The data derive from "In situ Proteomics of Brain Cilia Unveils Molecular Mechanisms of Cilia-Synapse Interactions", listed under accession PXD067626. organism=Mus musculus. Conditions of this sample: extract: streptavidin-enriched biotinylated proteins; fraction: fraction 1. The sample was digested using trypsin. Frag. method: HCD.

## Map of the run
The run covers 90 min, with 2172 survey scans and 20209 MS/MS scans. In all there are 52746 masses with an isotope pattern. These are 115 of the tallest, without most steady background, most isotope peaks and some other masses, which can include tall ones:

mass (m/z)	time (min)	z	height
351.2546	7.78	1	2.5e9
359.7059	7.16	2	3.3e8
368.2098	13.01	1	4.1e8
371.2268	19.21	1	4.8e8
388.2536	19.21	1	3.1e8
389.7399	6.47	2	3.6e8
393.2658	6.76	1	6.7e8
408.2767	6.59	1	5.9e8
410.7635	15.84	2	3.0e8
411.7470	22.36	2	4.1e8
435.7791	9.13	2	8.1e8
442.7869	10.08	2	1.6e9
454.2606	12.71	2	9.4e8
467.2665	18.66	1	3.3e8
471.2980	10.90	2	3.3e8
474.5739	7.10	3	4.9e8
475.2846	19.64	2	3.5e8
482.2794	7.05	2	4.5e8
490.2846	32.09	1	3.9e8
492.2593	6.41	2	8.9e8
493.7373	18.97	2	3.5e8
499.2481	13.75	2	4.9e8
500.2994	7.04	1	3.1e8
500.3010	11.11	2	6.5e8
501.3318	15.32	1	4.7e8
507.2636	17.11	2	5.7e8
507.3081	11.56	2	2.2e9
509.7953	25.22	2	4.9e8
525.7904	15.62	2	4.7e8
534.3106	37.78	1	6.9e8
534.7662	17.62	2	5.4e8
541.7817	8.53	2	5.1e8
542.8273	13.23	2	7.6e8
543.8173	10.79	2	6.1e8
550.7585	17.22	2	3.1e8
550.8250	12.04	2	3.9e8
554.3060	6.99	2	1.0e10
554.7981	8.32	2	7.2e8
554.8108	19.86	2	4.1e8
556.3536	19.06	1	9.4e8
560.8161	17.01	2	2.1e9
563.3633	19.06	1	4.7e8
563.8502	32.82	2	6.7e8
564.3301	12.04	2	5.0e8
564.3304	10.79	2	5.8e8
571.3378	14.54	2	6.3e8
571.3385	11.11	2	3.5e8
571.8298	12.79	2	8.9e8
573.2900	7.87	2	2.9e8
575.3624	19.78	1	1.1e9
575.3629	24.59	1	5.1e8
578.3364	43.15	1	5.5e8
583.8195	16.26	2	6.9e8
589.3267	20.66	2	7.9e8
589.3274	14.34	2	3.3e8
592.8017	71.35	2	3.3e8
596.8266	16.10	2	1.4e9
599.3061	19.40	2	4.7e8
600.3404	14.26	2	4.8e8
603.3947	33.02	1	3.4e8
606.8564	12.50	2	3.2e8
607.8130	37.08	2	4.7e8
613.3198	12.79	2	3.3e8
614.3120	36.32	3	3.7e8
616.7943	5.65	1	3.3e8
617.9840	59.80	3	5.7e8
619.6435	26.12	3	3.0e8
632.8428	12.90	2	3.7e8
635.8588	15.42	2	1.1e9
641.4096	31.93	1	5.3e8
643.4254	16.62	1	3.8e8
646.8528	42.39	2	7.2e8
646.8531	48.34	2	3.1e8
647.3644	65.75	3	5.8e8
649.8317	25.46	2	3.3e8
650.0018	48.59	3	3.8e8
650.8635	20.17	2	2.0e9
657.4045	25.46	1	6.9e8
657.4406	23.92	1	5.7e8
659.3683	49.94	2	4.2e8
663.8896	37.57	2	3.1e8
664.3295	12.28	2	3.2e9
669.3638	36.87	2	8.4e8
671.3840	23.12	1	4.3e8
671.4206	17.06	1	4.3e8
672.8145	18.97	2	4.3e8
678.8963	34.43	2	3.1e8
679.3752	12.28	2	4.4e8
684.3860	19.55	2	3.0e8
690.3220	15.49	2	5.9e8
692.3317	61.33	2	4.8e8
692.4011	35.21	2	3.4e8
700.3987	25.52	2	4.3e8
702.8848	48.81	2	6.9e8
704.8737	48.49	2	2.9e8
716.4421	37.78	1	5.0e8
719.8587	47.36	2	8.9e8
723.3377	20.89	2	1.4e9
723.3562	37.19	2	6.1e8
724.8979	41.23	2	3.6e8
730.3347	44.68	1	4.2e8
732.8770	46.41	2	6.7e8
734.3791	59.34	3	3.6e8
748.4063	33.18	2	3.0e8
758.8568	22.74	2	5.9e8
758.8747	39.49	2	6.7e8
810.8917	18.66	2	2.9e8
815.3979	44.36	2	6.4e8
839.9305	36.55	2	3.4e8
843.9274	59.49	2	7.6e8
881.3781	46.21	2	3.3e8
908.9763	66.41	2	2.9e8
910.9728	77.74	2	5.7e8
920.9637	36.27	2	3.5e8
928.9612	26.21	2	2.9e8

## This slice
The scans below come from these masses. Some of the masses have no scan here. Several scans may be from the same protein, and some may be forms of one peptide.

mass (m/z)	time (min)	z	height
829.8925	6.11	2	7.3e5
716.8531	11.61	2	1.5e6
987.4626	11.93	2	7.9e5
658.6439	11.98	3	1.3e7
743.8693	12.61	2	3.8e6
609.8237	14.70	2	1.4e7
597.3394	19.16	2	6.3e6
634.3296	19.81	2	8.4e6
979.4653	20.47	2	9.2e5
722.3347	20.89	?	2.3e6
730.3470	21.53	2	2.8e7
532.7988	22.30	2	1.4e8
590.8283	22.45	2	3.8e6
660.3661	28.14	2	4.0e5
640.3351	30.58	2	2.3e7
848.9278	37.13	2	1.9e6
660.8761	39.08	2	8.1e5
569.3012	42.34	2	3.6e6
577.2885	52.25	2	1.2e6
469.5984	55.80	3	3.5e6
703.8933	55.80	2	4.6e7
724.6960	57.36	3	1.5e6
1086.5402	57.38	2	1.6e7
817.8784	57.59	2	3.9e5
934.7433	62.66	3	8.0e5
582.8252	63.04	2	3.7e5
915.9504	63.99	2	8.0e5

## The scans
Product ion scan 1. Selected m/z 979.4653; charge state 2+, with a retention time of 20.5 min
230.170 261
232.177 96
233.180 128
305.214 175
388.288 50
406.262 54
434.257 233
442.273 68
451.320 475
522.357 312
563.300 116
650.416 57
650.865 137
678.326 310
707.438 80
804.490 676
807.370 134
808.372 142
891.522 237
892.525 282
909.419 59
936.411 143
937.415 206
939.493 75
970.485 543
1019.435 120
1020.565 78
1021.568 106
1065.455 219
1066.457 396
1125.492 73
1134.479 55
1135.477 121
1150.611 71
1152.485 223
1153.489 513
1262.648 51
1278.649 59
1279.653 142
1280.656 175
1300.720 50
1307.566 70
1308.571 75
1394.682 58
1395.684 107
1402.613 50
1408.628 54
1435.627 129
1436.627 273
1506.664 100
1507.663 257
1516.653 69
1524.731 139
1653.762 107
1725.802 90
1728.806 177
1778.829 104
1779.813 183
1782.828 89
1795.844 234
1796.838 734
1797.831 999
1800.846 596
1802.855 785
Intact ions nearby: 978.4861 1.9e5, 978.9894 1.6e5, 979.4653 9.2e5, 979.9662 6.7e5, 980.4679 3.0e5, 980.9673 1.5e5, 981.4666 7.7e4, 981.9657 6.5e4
Sequences that fit:
1. [+304.2071]-HNMC[+57.0215]GDTEEEK[+304.2071], strong
Peak assignments:
whole tag	305.214
b1	442.273
y1	451.320
y5	939.493
b6	1019.435
y9	1402.613
y10	1516.653

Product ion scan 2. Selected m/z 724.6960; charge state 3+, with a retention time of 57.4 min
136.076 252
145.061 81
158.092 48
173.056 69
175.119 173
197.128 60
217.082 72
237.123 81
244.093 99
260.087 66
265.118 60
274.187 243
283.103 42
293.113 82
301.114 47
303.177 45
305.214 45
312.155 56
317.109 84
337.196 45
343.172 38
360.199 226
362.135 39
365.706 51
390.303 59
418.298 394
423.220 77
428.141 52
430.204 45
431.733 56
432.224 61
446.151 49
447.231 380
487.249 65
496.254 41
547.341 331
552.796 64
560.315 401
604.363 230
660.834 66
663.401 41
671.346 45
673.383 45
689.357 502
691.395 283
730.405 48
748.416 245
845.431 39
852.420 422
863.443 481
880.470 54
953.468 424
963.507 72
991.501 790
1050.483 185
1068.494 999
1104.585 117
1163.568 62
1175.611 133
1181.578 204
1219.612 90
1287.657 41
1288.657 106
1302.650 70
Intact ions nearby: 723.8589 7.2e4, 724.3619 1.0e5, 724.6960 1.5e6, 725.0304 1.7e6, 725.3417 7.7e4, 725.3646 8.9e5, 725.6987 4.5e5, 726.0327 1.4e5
Sequences that fit:
1. [+304.2071]-IEGSGDQIDTYELSGGAR, very strong
Peak assignments:
imm(Y)	136.076
internal-GS	145.061
y1-NH3	158.092
internal-GD	173.056
y1	175.119
internal-DT	217.082
internal-TY-CO	237.123
internal-DQ	244.093
internal-SGD	260.087
internal-TY	265.118
internal-YE	293.113
internal-GDQ	301.114
y3	303.177
whole tag	305.214
internal-GSGD	317.109
y4-NH3	343.172
y4	360.199
a1	390.303
b1	418.298
y5-NH3	430.204
y5	447.231
b2	547.341
y6	560.315
b3	604.363
a4	663.401
y7-H2O	671.346
b4-H2O	673.383
y7	689.357
b4	691.395
b5-H2O	730.405
b5	748.416
b6-H2O	845.431
y8	852.420
b6	863.443
y9	953.468
a7	963.507
b7	991.501
y10-H2O	1050.483
y10	1068.494
b8	1104.585
y11-H2O	1163.568
y11	1181.578
b9	1219.612
b10-H2O	1302.650

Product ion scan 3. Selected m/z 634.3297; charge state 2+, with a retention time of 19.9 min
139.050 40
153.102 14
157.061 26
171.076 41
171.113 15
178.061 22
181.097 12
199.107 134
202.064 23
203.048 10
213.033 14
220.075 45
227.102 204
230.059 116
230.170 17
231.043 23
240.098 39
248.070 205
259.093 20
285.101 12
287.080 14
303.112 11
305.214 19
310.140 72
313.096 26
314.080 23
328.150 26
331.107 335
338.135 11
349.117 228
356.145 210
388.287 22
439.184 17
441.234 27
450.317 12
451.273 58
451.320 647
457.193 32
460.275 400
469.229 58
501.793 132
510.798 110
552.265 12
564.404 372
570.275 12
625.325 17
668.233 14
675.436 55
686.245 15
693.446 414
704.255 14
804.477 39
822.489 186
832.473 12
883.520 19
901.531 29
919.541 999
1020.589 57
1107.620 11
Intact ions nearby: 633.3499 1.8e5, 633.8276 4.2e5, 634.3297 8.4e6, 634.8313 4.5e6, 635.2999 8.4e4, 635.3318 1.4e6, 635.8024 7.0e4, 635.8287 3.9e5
Sequences that fit:
1. C[+57.0215]STPEEIK[+304.2071], very strong
Peak assignments:
internal-TP-CO	171.113
internal-TP-H2O	181.097
internal-TP	199.107
a2	220.075
internal-PE	227.102
b2-H2O	230.059
b2	248.070
internal-EE	259.093
whole tag	305.214
internal-TPE-H2O	310.140
internal-TPE	328.150
b3-H2O	331.107
internal-PEE-H2O	338.135
b3	349.117
internal-PEE	356.145
y5-H2O^2	451.273
y1	451.320
internal-TPEE	457.193
y5^2	460.275
internal-PEEI	469.229
y6-H2O^2	501.793
y6^2	510.798
y2	564.404
precursor-H2O^2	625.325
y3-H2O	675.436
b6-H2O	686.245
y3	693.446
b6	704.255
y4-H2O	804.477
y4	822.489
y5-H2O	901.531
y5	919.541
y6	1020.589
y7	1107.620

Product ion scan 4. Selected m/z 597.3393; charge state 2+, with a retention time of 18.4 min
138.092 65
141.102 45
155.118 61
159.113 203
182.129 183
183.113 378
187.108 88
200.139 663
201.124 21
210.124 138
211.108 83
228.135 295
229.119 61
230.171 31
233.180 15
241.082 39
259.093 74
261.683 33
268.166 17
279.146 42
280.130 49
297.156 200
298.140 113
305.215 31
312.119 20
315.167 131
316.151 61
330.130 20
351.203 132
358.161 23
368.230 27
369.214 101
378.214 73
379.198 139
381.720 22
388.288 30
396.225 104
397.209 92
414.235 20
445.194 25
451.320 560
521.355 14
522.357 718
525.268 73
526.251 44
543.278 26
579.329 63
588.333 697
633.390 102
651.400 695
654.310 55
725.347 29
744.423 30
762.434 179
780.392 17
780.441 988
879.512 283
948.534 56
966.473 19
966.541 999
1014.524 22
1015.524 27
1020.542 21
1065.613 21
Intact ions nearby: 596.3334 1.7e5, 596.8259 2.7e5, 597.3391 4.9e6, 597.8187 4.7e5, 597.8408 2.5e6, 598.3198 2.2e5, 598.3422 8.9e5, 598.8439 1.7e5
Sequences that fit:
1. QVSVEEAK[+304.2071], very strong
Peak assignments:
internal-VS-CO	159.113
internal-VS	187.108
a2	200.139
internal-VE-CO	201.124
b2-H2O	210.124
b2-NH3	211.108
b2	228.135
internal-VE	229.119
internal-EE-H2O	241.082
internal-EE	259.093
b3-H2O	297.156
b3-NH3	298.140
whole tag	305.215
internal-EEA-H2O	312.119
b3	315.167
internal-SVE	316.151
internal-EEA	330.130
internal-VEE	358.161
y4-H2O^2	381.720
b4-H2O	396.225
b4-NH3	397.209
b4	414.235
internal-SVEE	445.194
y1	451.320
y2	522.357
b5-H2O	525.268
b5-NH3	526.251
b5	543.278
precursor-H2O^2	588.333
y3-H2O	633.390
y3	651.400
b6-H2O	654.310
b7-H2O	725.347
y4-H2O	762.434
y4	780.441
y5	879.512
y6-H2O	948.534
y6	966.541
y7	1065.613

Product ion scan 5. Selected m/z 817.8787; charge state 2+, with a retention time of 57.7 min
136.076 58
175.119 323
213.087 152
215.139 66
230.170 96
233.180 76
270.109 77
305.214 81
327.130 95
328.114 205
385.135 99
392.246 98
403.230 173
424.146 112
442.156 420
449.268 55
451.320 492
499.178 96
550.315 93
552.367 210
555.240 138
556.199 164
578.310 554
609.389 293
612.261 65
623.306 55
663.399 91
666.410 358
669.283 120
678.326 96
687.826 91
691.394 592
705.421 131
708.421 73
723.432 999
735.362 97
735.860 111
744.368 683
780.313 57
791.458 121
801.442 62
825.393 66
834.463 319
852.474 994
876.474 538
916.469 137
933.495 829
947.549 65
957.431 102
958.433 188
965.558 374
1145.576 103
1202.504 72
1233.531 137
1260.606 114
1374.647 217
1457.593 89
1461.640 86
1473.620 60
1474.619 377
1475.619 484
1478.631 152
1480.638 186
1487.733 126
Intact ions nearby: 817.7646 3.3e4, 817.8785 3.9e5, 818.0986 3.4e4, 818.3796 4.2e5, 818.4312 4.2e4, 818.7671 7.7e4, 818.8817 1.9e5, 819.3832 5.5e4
Sequences that fit:
1. [+304.2071]-EEDFYEDLDR, strong
Peak assignments:
imm(Y)	136.076
y1	175.119
whole tag	305.214
y3	403.230
b3	678.326
b4	825.393
y7	957.431

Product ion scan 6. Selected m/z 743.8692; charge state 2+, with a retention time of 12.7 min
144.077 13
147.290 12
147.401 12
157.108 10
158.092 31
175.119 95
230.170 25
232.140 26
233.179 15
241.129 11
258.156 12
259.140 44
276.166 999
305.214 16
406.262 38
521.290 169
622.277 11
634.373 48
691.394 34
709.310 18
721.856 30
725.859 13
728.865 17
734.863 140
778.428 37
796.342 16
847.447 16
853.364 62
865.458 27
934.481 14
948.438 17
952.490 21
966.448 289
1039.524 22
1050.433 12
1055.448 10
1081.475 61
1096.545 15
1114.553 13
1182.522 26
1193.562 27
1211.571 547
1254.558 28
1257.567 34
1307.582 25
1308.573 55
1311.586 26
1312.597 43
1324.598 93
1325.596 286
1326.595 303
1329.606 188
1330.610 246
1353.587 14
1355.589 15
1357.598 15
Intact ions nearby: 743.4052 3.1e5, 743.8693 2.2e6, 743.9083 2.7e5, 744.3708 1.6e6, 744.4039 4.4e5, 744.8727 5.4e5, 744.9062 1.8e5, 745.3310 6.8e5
Sequences that fit:
1. [+304.2071]-TDLGSSSSGDTR, very strong
Peak assignments:
y1-H2O	157.108
y1-NH3	158.092
y1	175.119
y2-H2O	258.156
y2-NH3	259.140
y2	276.166
whole tag	305.214
b1	406.262
b2	521.290
y6	622.277
b3	634.373
b4	691.394
y7	709.310
precursor-H2O^2	734.863
b5	778.428
y8	796.342
b6-H2O	847.447
y9	853.364
b6	865.458
b7-H2O	934.481
y10-H2O	948.438
b7	952.490
y10	966.448
b8	1039.524
y11	1081.475
b9	1096.545
b10-H2O	1193.562
b10	1211.571

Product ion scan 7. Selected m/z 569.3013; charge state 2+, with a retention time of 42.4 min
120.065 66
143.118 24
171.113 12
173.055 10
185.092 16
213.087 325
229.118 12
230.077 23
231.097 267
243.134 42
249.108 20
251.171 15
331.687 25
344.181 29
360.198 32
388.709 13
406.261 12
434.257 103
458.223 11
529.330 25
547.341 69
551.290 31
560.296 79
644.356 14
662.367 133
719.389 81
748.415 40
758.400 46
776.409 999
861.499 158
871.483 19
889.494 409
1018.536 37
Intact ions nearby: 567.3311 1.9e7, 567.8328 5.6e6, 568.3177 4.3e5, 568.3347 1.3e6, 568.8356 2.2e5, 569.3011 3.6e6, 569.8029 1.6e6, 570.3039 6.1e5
Sequences that fit:
1. [+304.2071]-EIDGGLET, very strong
Peak assignments:
y1	120.065
internal-GL-CO	143.118
internal-GL	171.113
internal-DG	173.055
internal-ID	229.118
internal-DGG	230.077
y2-H2O	231.097
internal-LE	243.134
y2	249.108
y3-H2O	344.181
a1	406.261
b1	434.257
y5-H2O	458.223
b2-H2O	529.330
b2	547.341
precursor-H2O^2	560.296
b3-H2O	644.356
b3	662.367
b4	719.389
a5	748.415
b5-H2O	758.400
b5	776.409
a6	861.499
b6-H2O	871.483
b6	889.494
b7	1018.536

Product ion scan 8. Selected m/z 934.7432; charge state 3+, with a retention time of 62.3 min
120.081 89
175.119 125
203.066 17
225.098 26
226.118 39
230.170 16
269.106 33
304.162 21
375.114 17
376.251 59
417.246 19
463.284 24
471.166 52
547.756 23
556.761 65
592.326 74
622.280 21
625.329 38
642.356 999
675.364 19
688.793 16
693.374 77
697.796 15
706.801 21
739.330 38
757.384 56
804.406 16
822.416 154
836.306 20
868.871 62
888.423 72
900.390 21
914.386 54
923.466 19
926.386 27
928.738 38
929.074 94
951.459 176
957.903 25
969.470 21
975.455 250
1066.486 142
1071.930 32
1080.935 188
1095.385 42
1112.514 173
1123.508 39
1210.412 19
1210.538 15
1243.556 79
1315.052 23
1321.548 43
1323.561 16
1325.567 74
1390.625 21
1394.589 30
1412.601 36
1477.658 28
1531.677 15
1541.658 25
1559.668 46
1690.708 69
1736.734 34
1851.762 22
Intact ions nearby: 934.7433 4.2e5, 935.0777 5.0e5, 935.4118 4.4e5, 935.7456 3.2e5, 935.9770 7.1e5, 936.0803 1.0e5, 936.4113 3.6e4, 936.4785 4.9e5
Sequences that fit:
1. [+304.2071]-ASETEEN[+0.9840]GSDSFMHSMDPQLER, very strong
Peak assignments:
imm(F)	120.081
y1	175.119
internal-SD	203.066
internal-HS	225.098
internal-PQ	226.118
internal-MH	269.106
y2	304.162
internal-N[+0.9840]GSD	375.114
b1	376.251
y3	417.246
b2	463.284
internal-HSMD	471.166
y9-H2O^2	547.756
y9^2	556.761
b3	592.326
y10^2	622.280
y5-NH3	625.329
y5	642.356
b4-H2O	675.364
b4	693.374
y12^2	739.330
y6	757.384
b5-H2O	804.406
b5	822.416
y15^2	868.871
y7	888.423
b14^2	914.386
a6	923.466
y16^2	926.386
precursor-H2O^3	928.738
precursor-NH3^3	929.074
b6	951.459
b15^2	957.903
y8	975.455
b7	1066.486
b17-H2O^2	1071.930
b17^2	1080.935
y9	1112.514
b8	1123.508
b9	1210.538
y10	1243.556
b10	1325.567
y11	1390.625
b11-H2O	1394.589
b11	1412.601
y12	1477.658
a12	1531.677
b12-H2O	1541.658
b12	1559.668
b13	1690.708
y15	1736.734
y16	1851.762

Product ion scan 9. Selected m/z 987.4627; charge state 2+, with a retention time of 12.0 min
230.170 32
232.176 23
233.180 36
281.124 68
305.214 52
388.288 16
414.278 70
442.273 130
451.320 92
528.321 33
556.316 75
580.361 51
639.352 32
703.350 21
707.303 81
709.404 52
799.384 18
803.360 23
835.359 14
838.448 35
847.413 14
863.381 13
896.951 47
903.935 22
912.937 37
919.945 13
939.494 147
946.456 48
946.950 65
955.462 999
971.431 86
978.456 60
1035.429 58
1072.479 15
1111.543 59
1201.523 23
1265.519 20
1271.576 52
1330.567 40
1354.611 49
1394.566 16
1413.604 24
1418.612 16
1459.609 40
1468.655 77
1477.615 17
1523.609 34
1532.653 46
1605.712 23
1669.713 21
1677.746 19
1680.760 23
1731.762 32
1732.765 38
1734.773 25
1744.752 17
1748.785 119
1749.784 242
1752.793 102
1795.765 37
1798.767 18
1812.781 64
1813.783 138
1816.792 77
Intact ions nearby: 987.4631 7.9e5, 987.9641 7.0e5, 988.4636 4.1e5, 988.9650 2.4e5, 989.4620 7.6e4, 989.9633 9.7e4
Relative to scan 1, the neutral mass is about 15.99 Da heavier. The peaks in common include scan 1's b1, y1 and y5. Shifted by that mass: scan 1's b6 to 1035.429, y9 to 1418.612, y10 to 1532.653.
Sequences that fit:
1. [+304.2071]-HNM[+15.9949]C[+57.0215]GDTEEEK[+304.2071], very strong
Peak assignments:
whole tag	305.214
a1	414.278
b1	442.273
y1	451.320
a2	528.321
b2	556.316
y2	580.361
b3-CH4SO	639.352
b3	703.350
y3	709.404
b4-CH4SO	799.384
y4	838.448
b4	863.381
y5	939.494
precursor-CH4SO^2	955.462
b6-CH4SO	971.431
precursor-H2O^2	978.456
b6	1035.429
b7-CH4SO	1072.479
y7	1111.543
b8-CH4SO	1201.523
b8	1265.519
y8	1271.576
b9-CH4SO	1330.567
y9-CH4SO	1354.611
b9	1394.566
y9	1418.612
b10-CH4SO	1459.609
y10-CH4SO	1468.655
b10	1523.609
y10	1532.653

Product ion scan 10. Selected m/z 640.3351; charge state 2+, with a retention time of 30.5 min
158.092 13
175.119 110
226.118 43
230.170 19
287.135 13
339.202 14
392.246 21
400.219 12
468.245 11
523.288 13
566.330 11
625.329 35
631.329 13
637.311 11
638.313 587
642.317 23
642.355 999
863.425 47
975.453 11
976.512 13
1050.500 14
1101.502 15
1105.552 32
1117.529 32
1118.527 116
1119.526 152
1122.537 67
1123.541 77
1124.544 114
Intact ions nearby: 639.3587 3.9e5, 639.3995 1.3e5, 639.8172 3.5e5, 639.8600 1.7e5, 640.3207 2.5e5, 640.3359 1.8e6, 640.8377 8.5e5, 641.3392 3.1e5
Sequences that fit:
1. [+304.2071]-SMDPQLER, very strong
Peak assignments:
y1-NH3	158.092
y1	175.119
internal-PQ	226.118
y2-NH3	287.135
internal-PQL	339.202
b1	392.246
y3-NH3	400.219
internal-PQLE	468.245
b2	523.288
y5-NH3	625.329
precursor-H2O^2	631.329
b3	638.313
y5	642.355
b5	863.425
b6	976.512
b7	1105.552

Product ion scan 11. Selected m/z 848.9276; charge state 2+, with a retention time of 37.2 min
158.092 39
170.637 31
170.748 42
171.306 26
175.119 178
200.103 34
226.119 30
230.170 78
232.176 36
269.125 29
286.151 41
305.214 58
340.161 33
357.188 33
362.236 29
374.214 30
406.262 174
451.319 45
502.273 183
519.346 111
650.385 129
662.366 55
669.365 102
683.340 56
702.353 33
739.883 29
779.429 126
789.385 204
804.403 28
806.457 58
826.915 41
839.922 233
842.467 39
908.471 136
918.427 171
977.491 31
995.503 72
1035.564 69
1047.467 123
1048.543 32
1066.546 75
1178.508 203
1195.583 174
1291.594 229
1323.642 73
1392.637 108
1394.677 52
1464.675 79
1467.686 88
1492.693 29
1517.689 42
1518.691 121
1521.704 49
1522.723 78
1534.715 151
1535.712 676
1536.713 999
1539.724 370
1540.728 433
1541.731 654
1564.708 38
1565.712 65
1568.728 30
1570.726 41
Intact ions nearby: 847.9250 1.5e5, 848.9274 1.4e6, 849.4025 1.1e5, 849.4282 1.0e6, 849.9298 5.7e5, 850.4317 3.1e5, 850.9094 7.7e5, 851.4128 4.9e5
Sequences that fit:
1. [+304.2071]-TLMEESAEQAQR, very strong
Peak assignments:
y1-NH3	158.092
y1	175.119
y2-NH3	286.151
whole tag	305.214
y3-NH3	357.188
y3	374.214
b1	406.262
y4	502.273
b2	519.346
b3	650.385
y6	702.353
b4	779.429
y7	789.385
precursor-H2O^2	839.922
b5	908.471
y8	918.427
b6-H2O	977.491
b6	995.503
y9	1047.467
b7	1066.546
y10	1178.508
b8	1195.583
y11	1291.594
b9	1323.642
b10	1394.677
b11	1522.723

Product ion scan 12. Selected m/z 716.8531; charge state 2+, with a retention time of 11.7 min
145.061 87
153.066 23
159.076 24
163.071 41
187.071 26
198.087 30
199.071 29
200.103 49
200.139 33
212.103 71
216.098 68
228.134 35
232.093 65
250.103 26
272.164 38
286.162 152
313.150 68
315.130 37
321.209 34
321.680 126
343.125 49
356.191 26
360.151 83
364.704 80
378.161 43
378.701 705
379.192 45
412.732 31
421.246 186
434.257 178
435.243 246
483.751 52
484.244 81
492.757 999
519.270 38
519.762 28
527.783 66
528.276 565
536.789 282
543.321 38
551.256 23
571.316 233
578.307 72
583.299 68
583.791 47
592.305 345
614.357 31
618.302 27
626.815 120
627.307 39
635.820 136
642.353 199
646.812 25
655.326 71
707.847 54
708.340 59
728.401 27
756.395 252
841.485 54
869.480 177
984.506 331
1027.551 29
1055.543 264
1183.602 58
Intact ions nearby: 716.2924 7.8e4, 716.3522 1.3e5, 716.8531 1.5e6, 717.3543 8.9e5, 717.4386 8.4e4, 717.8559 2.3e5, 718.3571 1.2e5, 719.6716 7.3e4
Sequences that fit:
1. [+304.2071]-EHANIDAQSGS, very strong
Peak assignments:
y2-H2O	145.061
internal-DA-CO	159.076
y2	163.071
internal-DA	187.071
internal-QS-H2O	198.087
internal-AQ	200.103
internal-NI-CO	200.139
internal-QS	216.098
internal-NI	228.134
y3-H2O	232.093
y3	250.103
internal-DAQ	315.130
y4-H2O	360.151
y4	378.161
b1	434.257
b5^2	435.243
b6-H2O^2	483.751
b6-NH3^2	484.244
b6^2	492.757
b7-H2O^2	519.270
b7-NH3^2	519.762
b7^2	528.276
a2	543.321
b2	571.316
b8-H2O^2	583.299
b8-NH3^2	583.791
b8^2	592.305
a3	614.357
b9-H2O^2	626.815
b9-NH3^2	627.307
b9^2	635.820
b3	642.353
b10-H2O^2	655.326
precursor-H2O^2	707.847
precursor-NH3^2	708.340
a4	728.401
b4	756.395
a5	841.485
b5	869.480
b6	984.506
a7	1027.551
b7	1055.543
b8	1183.602

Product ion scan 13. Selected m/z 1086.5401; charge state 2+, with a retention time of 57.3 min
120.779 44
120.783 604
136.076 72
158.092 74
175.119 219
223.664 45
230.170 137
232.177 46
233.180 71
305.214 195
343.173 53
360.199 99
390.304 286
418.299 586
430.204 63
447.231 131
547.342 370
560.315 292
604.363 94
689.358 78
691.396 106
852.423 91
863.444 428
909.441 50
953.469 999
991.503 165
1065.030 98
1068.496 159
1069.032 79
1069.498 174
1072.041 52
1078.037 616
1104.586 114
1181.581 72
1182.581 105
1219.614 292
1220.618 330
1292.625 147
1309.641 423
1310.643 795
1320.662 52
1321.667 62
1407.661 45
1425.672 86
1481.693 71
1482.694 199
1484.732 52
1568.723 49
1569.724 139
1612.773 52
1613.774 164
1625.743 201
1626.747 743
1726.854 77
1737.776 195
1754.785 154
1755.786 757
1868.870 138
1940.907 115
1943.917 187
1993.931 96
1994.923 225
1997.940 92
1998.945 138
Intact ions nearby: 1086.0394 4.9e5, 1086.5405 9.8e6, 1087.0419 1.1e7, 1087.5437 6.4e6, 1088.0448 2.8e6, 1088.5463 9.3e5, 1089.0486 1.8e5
The same neutral mass as scan 2, in a different charge state and at about the same time. The peaks in common include that scan's y4, y5, y6, y7, y8, y9, y10 and y11.
Sequences that fit:
1. [+304.2071]-IEGSGDQIDTYELSGGAR, very strong
Peak assignments:
imm(Y)	136.076
y1-NH3	158.092
y1	175.119
whole tag	305.214
y4-NH3	343.173
y4	360.199
a1	390.304
b1	418.299
y5-NH3	430.204
y5	447.231
b2	547.342
y6	560.315
b3	604.363
y7	689.358
b4	691.396
y8	852.423
b6	863.444
y9	953.469
b7	991.503
y10	1068.496
y10 isotope	1069.498
precursor-NH3^2	1078.037
b8	1104.586
y11	1181.581
y11 isotope	1182.581
b9	1219.614
b9 isotope	1220.618
y12	1309.641
b10	1320.662
b10 isotope	1321.667
y14	1481.693
y15	1568.723
b12	1612.773
y16	1625.743
y17	1754.785

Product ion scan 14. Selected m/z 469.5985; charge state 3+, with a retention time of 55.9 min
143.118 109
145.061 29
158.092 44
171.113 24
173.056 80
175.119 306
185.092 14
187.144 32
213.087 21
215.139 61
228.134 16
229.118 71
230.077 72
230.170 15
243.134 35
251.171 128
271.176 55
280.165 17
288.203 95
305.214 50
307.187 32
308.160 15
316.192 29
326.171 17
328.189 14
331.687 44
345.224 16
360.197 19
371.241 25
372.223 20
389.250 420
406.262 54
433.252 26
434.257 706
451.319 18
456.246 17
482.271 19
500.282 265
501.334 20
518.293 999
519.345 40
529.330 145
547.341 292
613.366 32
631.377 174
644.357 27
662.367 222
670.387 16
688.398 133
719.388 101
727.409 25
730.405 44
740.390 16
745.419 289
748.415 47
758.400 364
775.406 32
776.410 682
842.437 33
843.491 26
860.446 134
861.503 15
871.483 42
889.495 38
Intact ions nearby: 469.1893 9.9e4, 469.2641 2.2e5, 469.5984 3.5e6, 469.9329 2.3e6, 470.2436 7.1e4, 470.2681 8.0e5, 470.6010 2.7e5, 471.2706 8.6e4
Relative to scan 7, this peptide measures about 269.19 Da heavier. Shared peaks include that scan's b1, b2, b3, b4, b5 and b6. Moved by the same mass: scan 7's y1 to 389.250 (y3 here), y2 to 518.293 (y4 here).
Sequences that fit:
1. [+304.2071]-EIDGGLETLR, very strong
Peak assignments:
internal-GL-CO	143.118
internal-DG-CO	145.061
y1-NH3	158.092
internal-GL	171.113
internal-DG	173.056
y1	175.119
internal-TL-CO	187.144
internal-TL	215.139
internal-GGL	228.134
internal-ID	229.118
internal-DGG	230.077
internal-LE	243.134
y2-NH3	271.176
y2	288.203
whole tag	305.214
y5-H2O^2	307.187
y5^2	316.192
y3-H2O	371.241
y3-NH3	372.223
y3	389.250
a1	406.262
b1	434.257
y4-H2O	500.282
y4	518.293
a2	519.345
b2-H2O	529.330
b2	547.341
y5-H2O	613.366
y5	631.377
b3-H2O	644.357
b3	662.367
y6-H2O	670.387
y6	688.398
b4	719.388
y7-H2O	727.409
y7	745.419
a5	748.415
b5-H2O	758.400
b5	776.410
y8-H2O	842.437
y8	860.446
a6	861.503
b6-H2O	871.483
b6	889.495

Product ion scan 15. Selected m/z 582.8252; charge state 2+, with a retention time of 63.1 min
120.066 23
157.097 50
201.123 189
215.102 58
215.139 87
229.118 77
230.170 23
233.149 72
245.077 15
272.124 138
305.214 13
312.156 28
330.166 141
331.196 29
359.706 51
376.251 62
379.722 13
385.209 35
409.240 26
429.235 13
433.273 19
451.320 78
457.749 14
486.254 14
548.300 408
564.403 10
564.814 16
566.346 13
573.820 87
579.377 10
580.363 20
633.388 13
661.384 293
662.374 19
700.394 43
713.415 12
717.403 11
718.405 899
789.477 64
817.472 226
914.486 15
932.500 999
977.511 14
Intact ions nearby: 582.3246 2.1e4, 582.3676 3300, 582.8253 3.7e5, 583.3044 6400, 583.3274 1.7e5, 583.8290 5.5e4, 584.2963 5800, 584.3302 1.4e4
Sequences that fit:
1. [+304.2071]-AGDLGVDLT, very strong
Peak assignments:
y1	120.066
internal-GV	157.097
internal-DL-CO	201.123
internal-VD	215.102
y2-H2O	215.139
internal-DL	229.118
y2	233.149
internal-GVD	272.124
whole tag	305.214
y3-H2O	330.166
b1	376.251
internal-DLGV	385.209
y4-H2O	429.235
b2	433.273
y5-H2O	486.254
b3	548.300
precursor-H2O^2	573.820
a4	633.388
b4	661.384
b5-H2O	700.394
b5	718.405
a6	789.477
b6	817.472
b7-H2O	914.486
b7	932.500

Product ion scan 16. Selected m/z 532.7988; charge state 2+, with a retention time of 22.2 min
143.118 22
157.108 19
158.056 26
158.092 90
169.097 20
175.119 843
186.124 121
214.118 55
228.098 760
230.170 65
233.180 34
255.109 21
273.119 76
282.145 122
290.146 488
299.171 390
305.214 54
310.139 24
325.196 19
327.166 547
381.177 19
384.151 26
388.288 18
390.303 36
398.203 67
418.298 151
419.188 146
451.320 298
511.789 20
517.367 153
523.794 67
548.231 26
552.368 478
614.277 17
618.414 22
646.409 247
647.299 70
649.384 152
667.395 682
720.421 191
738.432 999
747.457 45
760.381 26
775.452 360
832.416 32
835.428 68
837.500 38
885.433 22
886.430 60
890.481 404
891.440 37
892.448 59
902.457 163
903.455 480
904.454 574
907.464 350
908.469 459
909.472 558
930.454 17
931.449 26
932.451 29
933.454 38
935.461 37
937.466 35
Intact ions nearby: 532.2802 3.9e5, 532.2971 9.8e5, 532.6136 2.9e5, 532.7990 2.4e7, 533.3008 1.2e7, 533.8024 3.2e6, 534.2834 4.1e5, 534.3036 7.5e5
Sequences that fit:
1. [+42.0106]-ANVADTK[+304.2071], very strong
Peak assignments:
internal-NV-CO	186.124
internal-NV	214.118
b2	228.098
a3	299.171
whole tag	305.214
b3-NH3	310.139
b3	327.166
b4-NH3	381.177
b4	398.203
y1	451.320
precursor-H2O^2	523.794
y2	552.368
b6	614.277
y3-H2O	649.384
y3	667.395
y4-H2O	720.421
y4	738.432
y5	837.500

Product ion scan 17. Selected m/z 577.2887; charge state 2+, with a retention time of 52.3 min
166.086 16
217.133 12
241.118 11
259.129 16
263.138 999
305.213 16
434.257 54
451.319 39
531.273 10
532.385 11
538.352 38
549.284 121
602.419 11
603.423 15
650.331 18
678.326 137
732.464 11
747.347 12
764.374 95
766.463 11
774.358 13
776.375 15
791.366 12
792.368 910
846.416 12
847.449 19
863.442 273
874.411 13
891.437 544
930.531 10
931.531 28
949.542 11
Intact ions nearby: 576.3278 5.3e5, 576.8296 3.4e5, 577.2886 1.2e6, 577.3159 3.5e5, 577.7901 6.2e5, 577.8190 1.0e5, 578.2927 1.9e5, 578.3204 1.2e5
Sequences that fit:
1. [+304.2071]-EDENVPF, very strong
Peak assignments:
y1	166.086
y2	263.138
whole tag	305.213
b1	434.257
b2-H2O	531.273
b2	549.284
a3	650.331
b3	678.326
a4	764.374
b4-H2O	774.358
b4	792.368
a5	863.442
b5-NH3	874.411
b5	891.437

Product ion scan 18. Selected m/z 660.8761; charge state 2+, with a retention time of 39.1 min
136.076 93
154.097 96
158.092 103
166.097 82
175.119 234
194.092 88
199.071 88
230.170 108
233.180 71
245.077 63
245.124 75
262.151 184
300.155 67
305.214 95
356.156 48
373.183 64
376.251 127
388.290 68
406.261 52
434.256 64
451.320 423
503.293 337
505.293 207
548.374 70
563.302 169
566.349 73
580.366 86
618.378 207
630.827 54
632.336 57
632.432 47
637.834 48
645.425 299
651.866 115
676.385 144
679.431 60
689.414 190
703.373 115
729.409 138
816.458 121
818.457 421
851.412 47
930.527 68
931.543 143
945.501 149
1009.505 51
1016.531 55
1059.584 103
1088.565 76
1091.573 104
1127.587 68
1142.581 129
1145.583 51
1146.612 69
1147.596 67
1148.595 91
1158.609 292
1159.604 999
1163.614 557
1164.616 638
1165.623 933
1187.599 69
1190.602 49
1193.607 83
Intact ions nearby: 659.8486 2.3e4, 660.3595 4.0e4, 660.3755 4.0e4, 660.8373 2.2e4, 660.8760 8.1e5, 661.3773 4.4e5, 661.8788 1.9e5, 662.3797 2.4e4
Sequences that fit:
1. [+304.2071]-AEIAEIQSR, very strong
Peak assignments:
y1-NH3	158.092
y1	175.119
y2-NH3	245.124
y2	262.151
whole tag	305.214
y3-NH3	373.183
b1	376.251
y4	503.293
b2	505.293
b3	618.378
y5	632.336
precursor-H2O^2	651.866
b4	689.414
y6	703.373
y7	816.458
b5	818.457
b6	931.543
y8	945.501

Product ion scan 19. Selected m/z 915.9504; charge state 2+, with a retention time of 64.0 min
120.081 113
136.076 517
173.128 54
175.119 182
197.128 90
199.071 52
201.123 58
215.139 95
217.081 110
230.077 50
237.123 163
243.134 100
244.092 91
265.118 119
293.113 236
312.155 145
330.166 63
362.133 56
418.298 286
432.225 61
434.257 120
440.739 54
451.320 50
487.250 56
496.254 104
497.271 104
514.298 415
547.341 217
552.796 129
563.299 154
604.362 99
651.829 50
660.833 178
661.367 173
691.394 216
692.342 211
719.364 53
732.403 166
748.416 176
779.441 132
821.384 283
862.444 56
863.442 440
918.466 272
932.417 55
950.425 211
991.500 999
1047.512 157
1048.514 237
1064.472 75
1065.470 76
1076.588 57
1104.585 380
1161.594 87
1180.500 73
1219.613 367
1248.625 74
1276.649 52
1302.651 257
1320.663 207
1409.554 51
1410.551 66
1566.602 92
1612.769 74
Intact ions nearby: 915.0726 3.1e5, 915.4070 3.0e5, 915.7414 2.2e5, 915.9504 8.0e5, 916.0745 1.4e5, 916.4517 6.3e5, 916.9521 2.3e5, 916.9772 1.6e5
Compared with scan 13, this peptide measures about 341.18 Da lighter. The peaks in common include that scan's b3, b4, b6, b7, b8, b9, b10 and b12.
Sequences that fit:
1. [+304.2071]-IEGSGDQIDTYELS, very strong
Peak assignments:
imm(Y)	136.076
internal-DT-H2O	199.071
y2-H2O	201.123
internal-EL-CO	215.139
internal-DT	217.081
internal-TY-CO	237.123
internal-EL	243.134
internal-DQ	244.092
internal-TY	265.118
internal-YE	293.113
y3-H2O	330.166
b1	418.298
b2	547.341
b3	604.362
b4	691.394
b5	748.416
b6	863.442
b7	991.500
y9-H2O	1065.470
a8	1076.588
b8	1104.585
b9	1219.613
b10-H2O	1302.651
b10	1320.663
b12	1612.769

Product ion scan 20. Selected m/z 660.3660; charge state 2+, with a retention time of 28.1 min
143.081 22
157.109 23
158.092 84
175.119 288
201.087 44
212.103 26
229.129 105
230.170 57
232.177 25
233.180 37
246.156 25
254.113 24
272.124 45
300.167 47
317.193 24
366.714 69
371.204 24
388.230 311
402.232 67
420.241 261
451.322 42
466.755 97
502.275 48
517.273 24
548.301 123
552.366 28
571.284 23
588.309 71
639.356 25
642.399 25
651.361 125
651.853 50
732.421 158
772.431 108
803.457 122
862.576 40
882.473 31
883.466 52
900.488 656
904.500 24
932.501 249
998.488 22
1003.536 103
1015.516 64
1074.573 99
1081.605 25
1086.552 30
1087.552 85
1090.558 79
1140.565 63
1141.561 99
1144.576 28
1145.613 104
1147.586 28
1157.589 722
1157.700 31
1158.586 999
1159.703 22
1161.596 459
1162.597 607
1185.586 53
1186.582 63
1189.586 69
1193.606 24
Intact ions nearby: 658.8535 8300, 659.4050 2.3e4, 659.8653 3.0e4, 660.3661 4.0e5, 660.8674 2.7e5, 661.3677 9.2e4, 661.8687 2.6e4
Sequences that fit:
1. [+304.2071]-DQLAAEAAAR, very strong
Peak assignments:
internal-AA	143.081
y1-H2O	157.109
y1-NH3	158.092
y1	175.119
internal-AE	201.087
y2-NH3	229.129
y2	246.156
internal-AAE-H2O	254.113
internal-AAE	272.124
y3-NH3	300.167
y3	317.193
y4-NH3	371.204
y4	388.230
b1	420.241
y5	517.273
b2	548.301
y6-NH3	571.284
y6	588.309
precursor-H2O^2	651.361
precursor-NH3^2	651.853
b4	732.421
y8	772.431
b5	803.457
y9-H2O	882.473
y9-NH3	883.466
y9	900.488
a6	904.500
b6	932.501
b7	1003.536
b8	1074.573
b9	1145.613

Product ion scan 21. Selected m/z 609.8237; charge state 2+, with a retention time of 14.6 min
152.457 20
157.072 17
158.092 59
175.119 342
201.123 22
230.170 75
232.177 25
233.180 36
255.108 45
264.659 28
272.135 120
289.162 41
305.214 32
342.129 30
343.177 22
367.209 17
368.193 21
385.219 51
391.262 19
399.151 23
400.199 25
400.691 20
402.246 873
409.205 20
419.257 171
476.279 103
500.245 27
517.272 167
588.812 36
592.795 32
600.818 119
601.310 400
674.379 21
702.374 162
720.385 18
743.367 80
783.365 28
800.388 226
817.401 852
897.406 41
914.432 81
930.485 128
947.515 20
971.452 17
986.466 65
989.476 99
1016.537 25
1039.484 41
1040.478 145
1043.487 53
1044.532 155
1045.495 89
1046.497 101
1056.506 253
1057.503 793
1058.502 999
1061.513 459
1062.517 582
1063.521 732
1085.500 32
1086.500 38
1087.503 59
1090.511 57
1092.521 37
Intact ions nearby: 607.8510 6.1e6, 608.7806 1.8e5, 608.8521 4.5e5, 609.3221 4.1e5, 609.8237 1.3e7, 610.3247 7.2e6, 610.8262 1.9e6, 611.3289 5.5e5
Sequences that fit:
1. [+304.2071]-NGPEDLNR, very strong
Peak assignments:
y1-NH3	158.092
y1	175.119
y2-NH3	272.135
y2	289.162
whole tag	305.214
internal-PED	342.129
y3-NH3	385.219
a1	391.262
internal-GPED	399.151
y3	402.246
b1	419.257
b2	476.279
y4-NH3	500.245
y4	517.272
precursor-H2O^2	600.818
precursor-NH3^2	601.310
a4	674.379
b4	702.374
y6	743.367
y7-NH3	783.365
y7	800.388
b5	817.401
b6	930.485
a7	1016.537
b7	1044.532

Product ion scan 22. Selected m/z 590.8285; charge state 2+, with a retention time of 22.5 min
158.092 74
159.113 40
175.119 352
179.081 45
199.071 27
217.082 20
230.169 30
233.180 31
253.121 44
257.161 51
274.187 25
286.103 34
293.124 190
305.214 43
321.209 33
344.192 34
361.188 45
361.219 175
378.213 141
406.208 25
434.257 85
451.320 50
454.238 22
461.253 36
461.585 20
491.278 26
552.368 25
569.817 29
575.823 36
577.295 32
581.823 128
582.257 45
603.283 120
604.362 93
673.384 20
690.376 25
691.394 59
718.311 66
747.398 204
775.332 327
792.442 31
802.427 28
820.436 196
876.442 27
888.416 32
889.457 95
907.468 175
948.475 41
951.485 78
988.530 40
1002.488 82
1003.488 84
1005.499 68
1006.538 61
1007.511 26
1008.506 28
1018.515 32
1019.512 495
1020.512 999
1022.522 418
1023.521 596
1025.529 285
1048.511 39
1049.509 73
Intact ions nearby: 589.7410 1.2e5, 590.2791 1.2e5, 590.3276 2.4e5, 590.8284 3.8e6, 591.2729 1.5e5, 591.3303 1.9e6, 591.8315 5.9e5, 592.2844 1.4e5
Sequences that fit:
1. [+304.2071]-EGLSESVR, very strong
Peak assignments:
y1-NH3	158.092
y1	175.119
y2-NH3	257.161
y2	274.187
whole tag	305.214
y3-NH3	344.192
y3	361.219
b1	434.257
b2	491.278
y5	577.295
precursor-H2O^2	581.823
b3	604.362
b4-H2O	673.384
y6	690.376
b4	691.394
y7	747.398
a5	792.442
b5-H2O	802.427
b5	820.436
b6-H2O	889.457
b6	907.468
b7-H2O	988.530
b7	1006.538

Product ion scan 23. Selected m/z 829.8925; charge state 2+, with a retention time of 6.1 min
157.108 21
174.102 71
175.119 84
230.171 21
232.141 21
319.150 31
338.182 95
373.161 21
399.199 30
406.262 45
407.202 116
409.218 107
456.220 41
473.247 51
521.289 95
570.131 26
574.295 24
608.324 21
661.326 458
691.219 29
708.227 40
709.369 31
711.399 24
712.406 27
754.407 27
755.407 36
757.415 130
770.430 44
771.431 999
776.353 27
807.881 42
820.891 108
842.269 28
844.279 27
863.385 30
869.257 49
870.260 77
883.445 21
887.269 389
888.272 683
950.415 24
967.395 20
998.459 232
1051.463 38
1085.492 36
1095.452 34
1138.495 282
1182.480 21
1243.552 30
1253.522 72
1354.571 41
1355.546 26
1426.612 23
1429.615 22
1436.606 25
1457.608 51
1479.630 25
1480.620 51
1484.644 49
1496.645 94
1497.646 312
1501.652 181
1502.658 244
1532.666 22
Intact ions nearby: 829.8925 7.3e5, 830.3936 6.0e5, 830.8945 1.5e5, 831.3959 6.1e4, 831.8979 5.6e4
Sequences that fit:
1. [+304.2071]-TDSTSSN[+0.9840]STGPSGR, very strong
Peak assignments:
y1-H2O	157.108
y1	175.119
y2	232.141
y4-NH3	399.199
b1	406.262
y5-NH3	456.220
y5	473.247
b2	521.289
y6	574.295
b3	608.324
y7	661.326
b4	709.369
y8	776.353
precursor-H2O^2	820.891
y9	863.385
y10	950.415
b7	998.459
y11	1051.463
b8	1085.492
y12	1138.495
b10	1243.552
y13	1253.522

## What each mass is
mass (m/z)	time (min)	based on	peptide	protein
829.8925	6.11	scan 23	[+304.2071]-TDSTSSN[+0.9840]STGPSGR	Gprin1
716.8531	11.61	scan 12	[+304.2071]-EHANIDAQSGS	Sirt2
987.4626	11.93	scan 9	[+304.2071]-HNM[+15.9949]C[+57.0215]GDTEEEK[+304.2071]	Gstm5
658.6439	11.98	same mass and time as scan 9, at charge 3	[+304.2071]-HNM[+15.9949]C[+57.0215]GDTEEEK[+304.2071]	Gstm5
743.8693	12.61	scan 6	[+304.2071]-TDLGSSSSGDTR	Gprin1
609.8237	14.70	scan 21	[+304.2071]-NGPEDLNR	Dstn
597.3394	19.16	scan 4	QVSVEEAK[+304.2071]	Rala
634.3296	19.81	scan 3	C[+57.0215]STPEEIK[+304.2071]	Dstn
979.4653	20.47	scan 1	[+304.2071]-HNMC[+57.0215]GDTEEEK[+304.2071]	Gstm5
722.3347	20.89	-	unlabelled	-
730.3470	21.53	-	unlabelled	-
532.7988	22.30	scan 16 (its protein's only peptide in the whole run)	[+42.0106]-ANVADTK[+304.2071]	Dnaja2 (rests on one peptide)
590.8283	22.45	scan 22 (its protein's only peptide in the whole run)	[+304.2071]-EGLSESVR	Ulk3 (rests on one peptide)
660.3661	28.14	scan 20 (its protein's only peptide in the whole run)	[+304.2071]-DQLAAEAAAR	Nos1ap (rests on one peptide)
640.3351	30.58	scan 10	[+304.2071]-SMDPQLER	Dnm1 (or a close relative)
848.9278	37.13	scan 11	[+304.2071]-TLMEESAEQAQR	Dnm1 (or a close relative)
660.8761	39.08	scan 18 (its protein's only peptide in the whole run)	[+304.2071]-AEIAEIQSR	Ralbp1 (rests on one peptide)
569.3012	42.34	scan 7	[+304.2071]-EIDGGLET	Etfb
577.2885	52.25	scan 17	[+304.2071]-EDENVPF	Rala
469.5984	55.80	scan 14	[+304.2071]-EIDGGLETLR	Etfb
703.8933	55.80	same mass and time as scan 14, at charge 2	[+304.2071]-EIDGGLETLR	Etfb
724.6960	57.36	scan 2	[+304.2071]-IEGSGDQIDTYELSGGAR	Dnm1
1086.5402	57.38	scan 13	[+304.2071]-IEGSGDQIDTYELSGGAR	Dnm1
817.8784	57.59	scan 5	[+304.2071]-EEDFYEDLDR	Gucy1b1
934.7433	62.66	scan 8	[+304.2071]-ASETEEN[+0.9840]GSDSFMHSMDPQLER	Dnm1
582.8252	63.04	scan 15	[+304.2071]-AGDLGVDLT	Etfb
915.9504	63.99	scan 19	[+304.2071]-IEGSGDQIDTYELS	Dnm1

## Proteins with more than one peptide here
- Scans 2, 8, 10, 11, 13 and 19: 5 peptides of Dynamin-1 (Dnm1, P39053). These scans cover residues 344-361, 636-657 and 713-724 of its 867 residues. 2 of the peptides could also come from a close relative.
- Scans 3 and 21: 2 peptides of Destrin (Dstn, Q9R0P5). These scans cover residues 23-30 and 138-145 of its 165 residues.
- Scans 4 and 17: 2 peptides of Ras-related protein Ral-A (Rala, P63321). These scans cover residues 116-122 and 136-143 of its 206 residues.
- Scans 6 and 23: 2 peptides of G protein-regulated inducer of neurite outgrowth 1 (Gprin1, Q3UNH4). These scans cover residues 343-356 and 428-439 of its 932 residues.
- Scans 7, 14 and 15: 3 peptides of Electron transfer flavoprotein subunit beta (Etfb, Q9DCW4). These scans cover residues 165-174 and 211-219 of its 255 residues.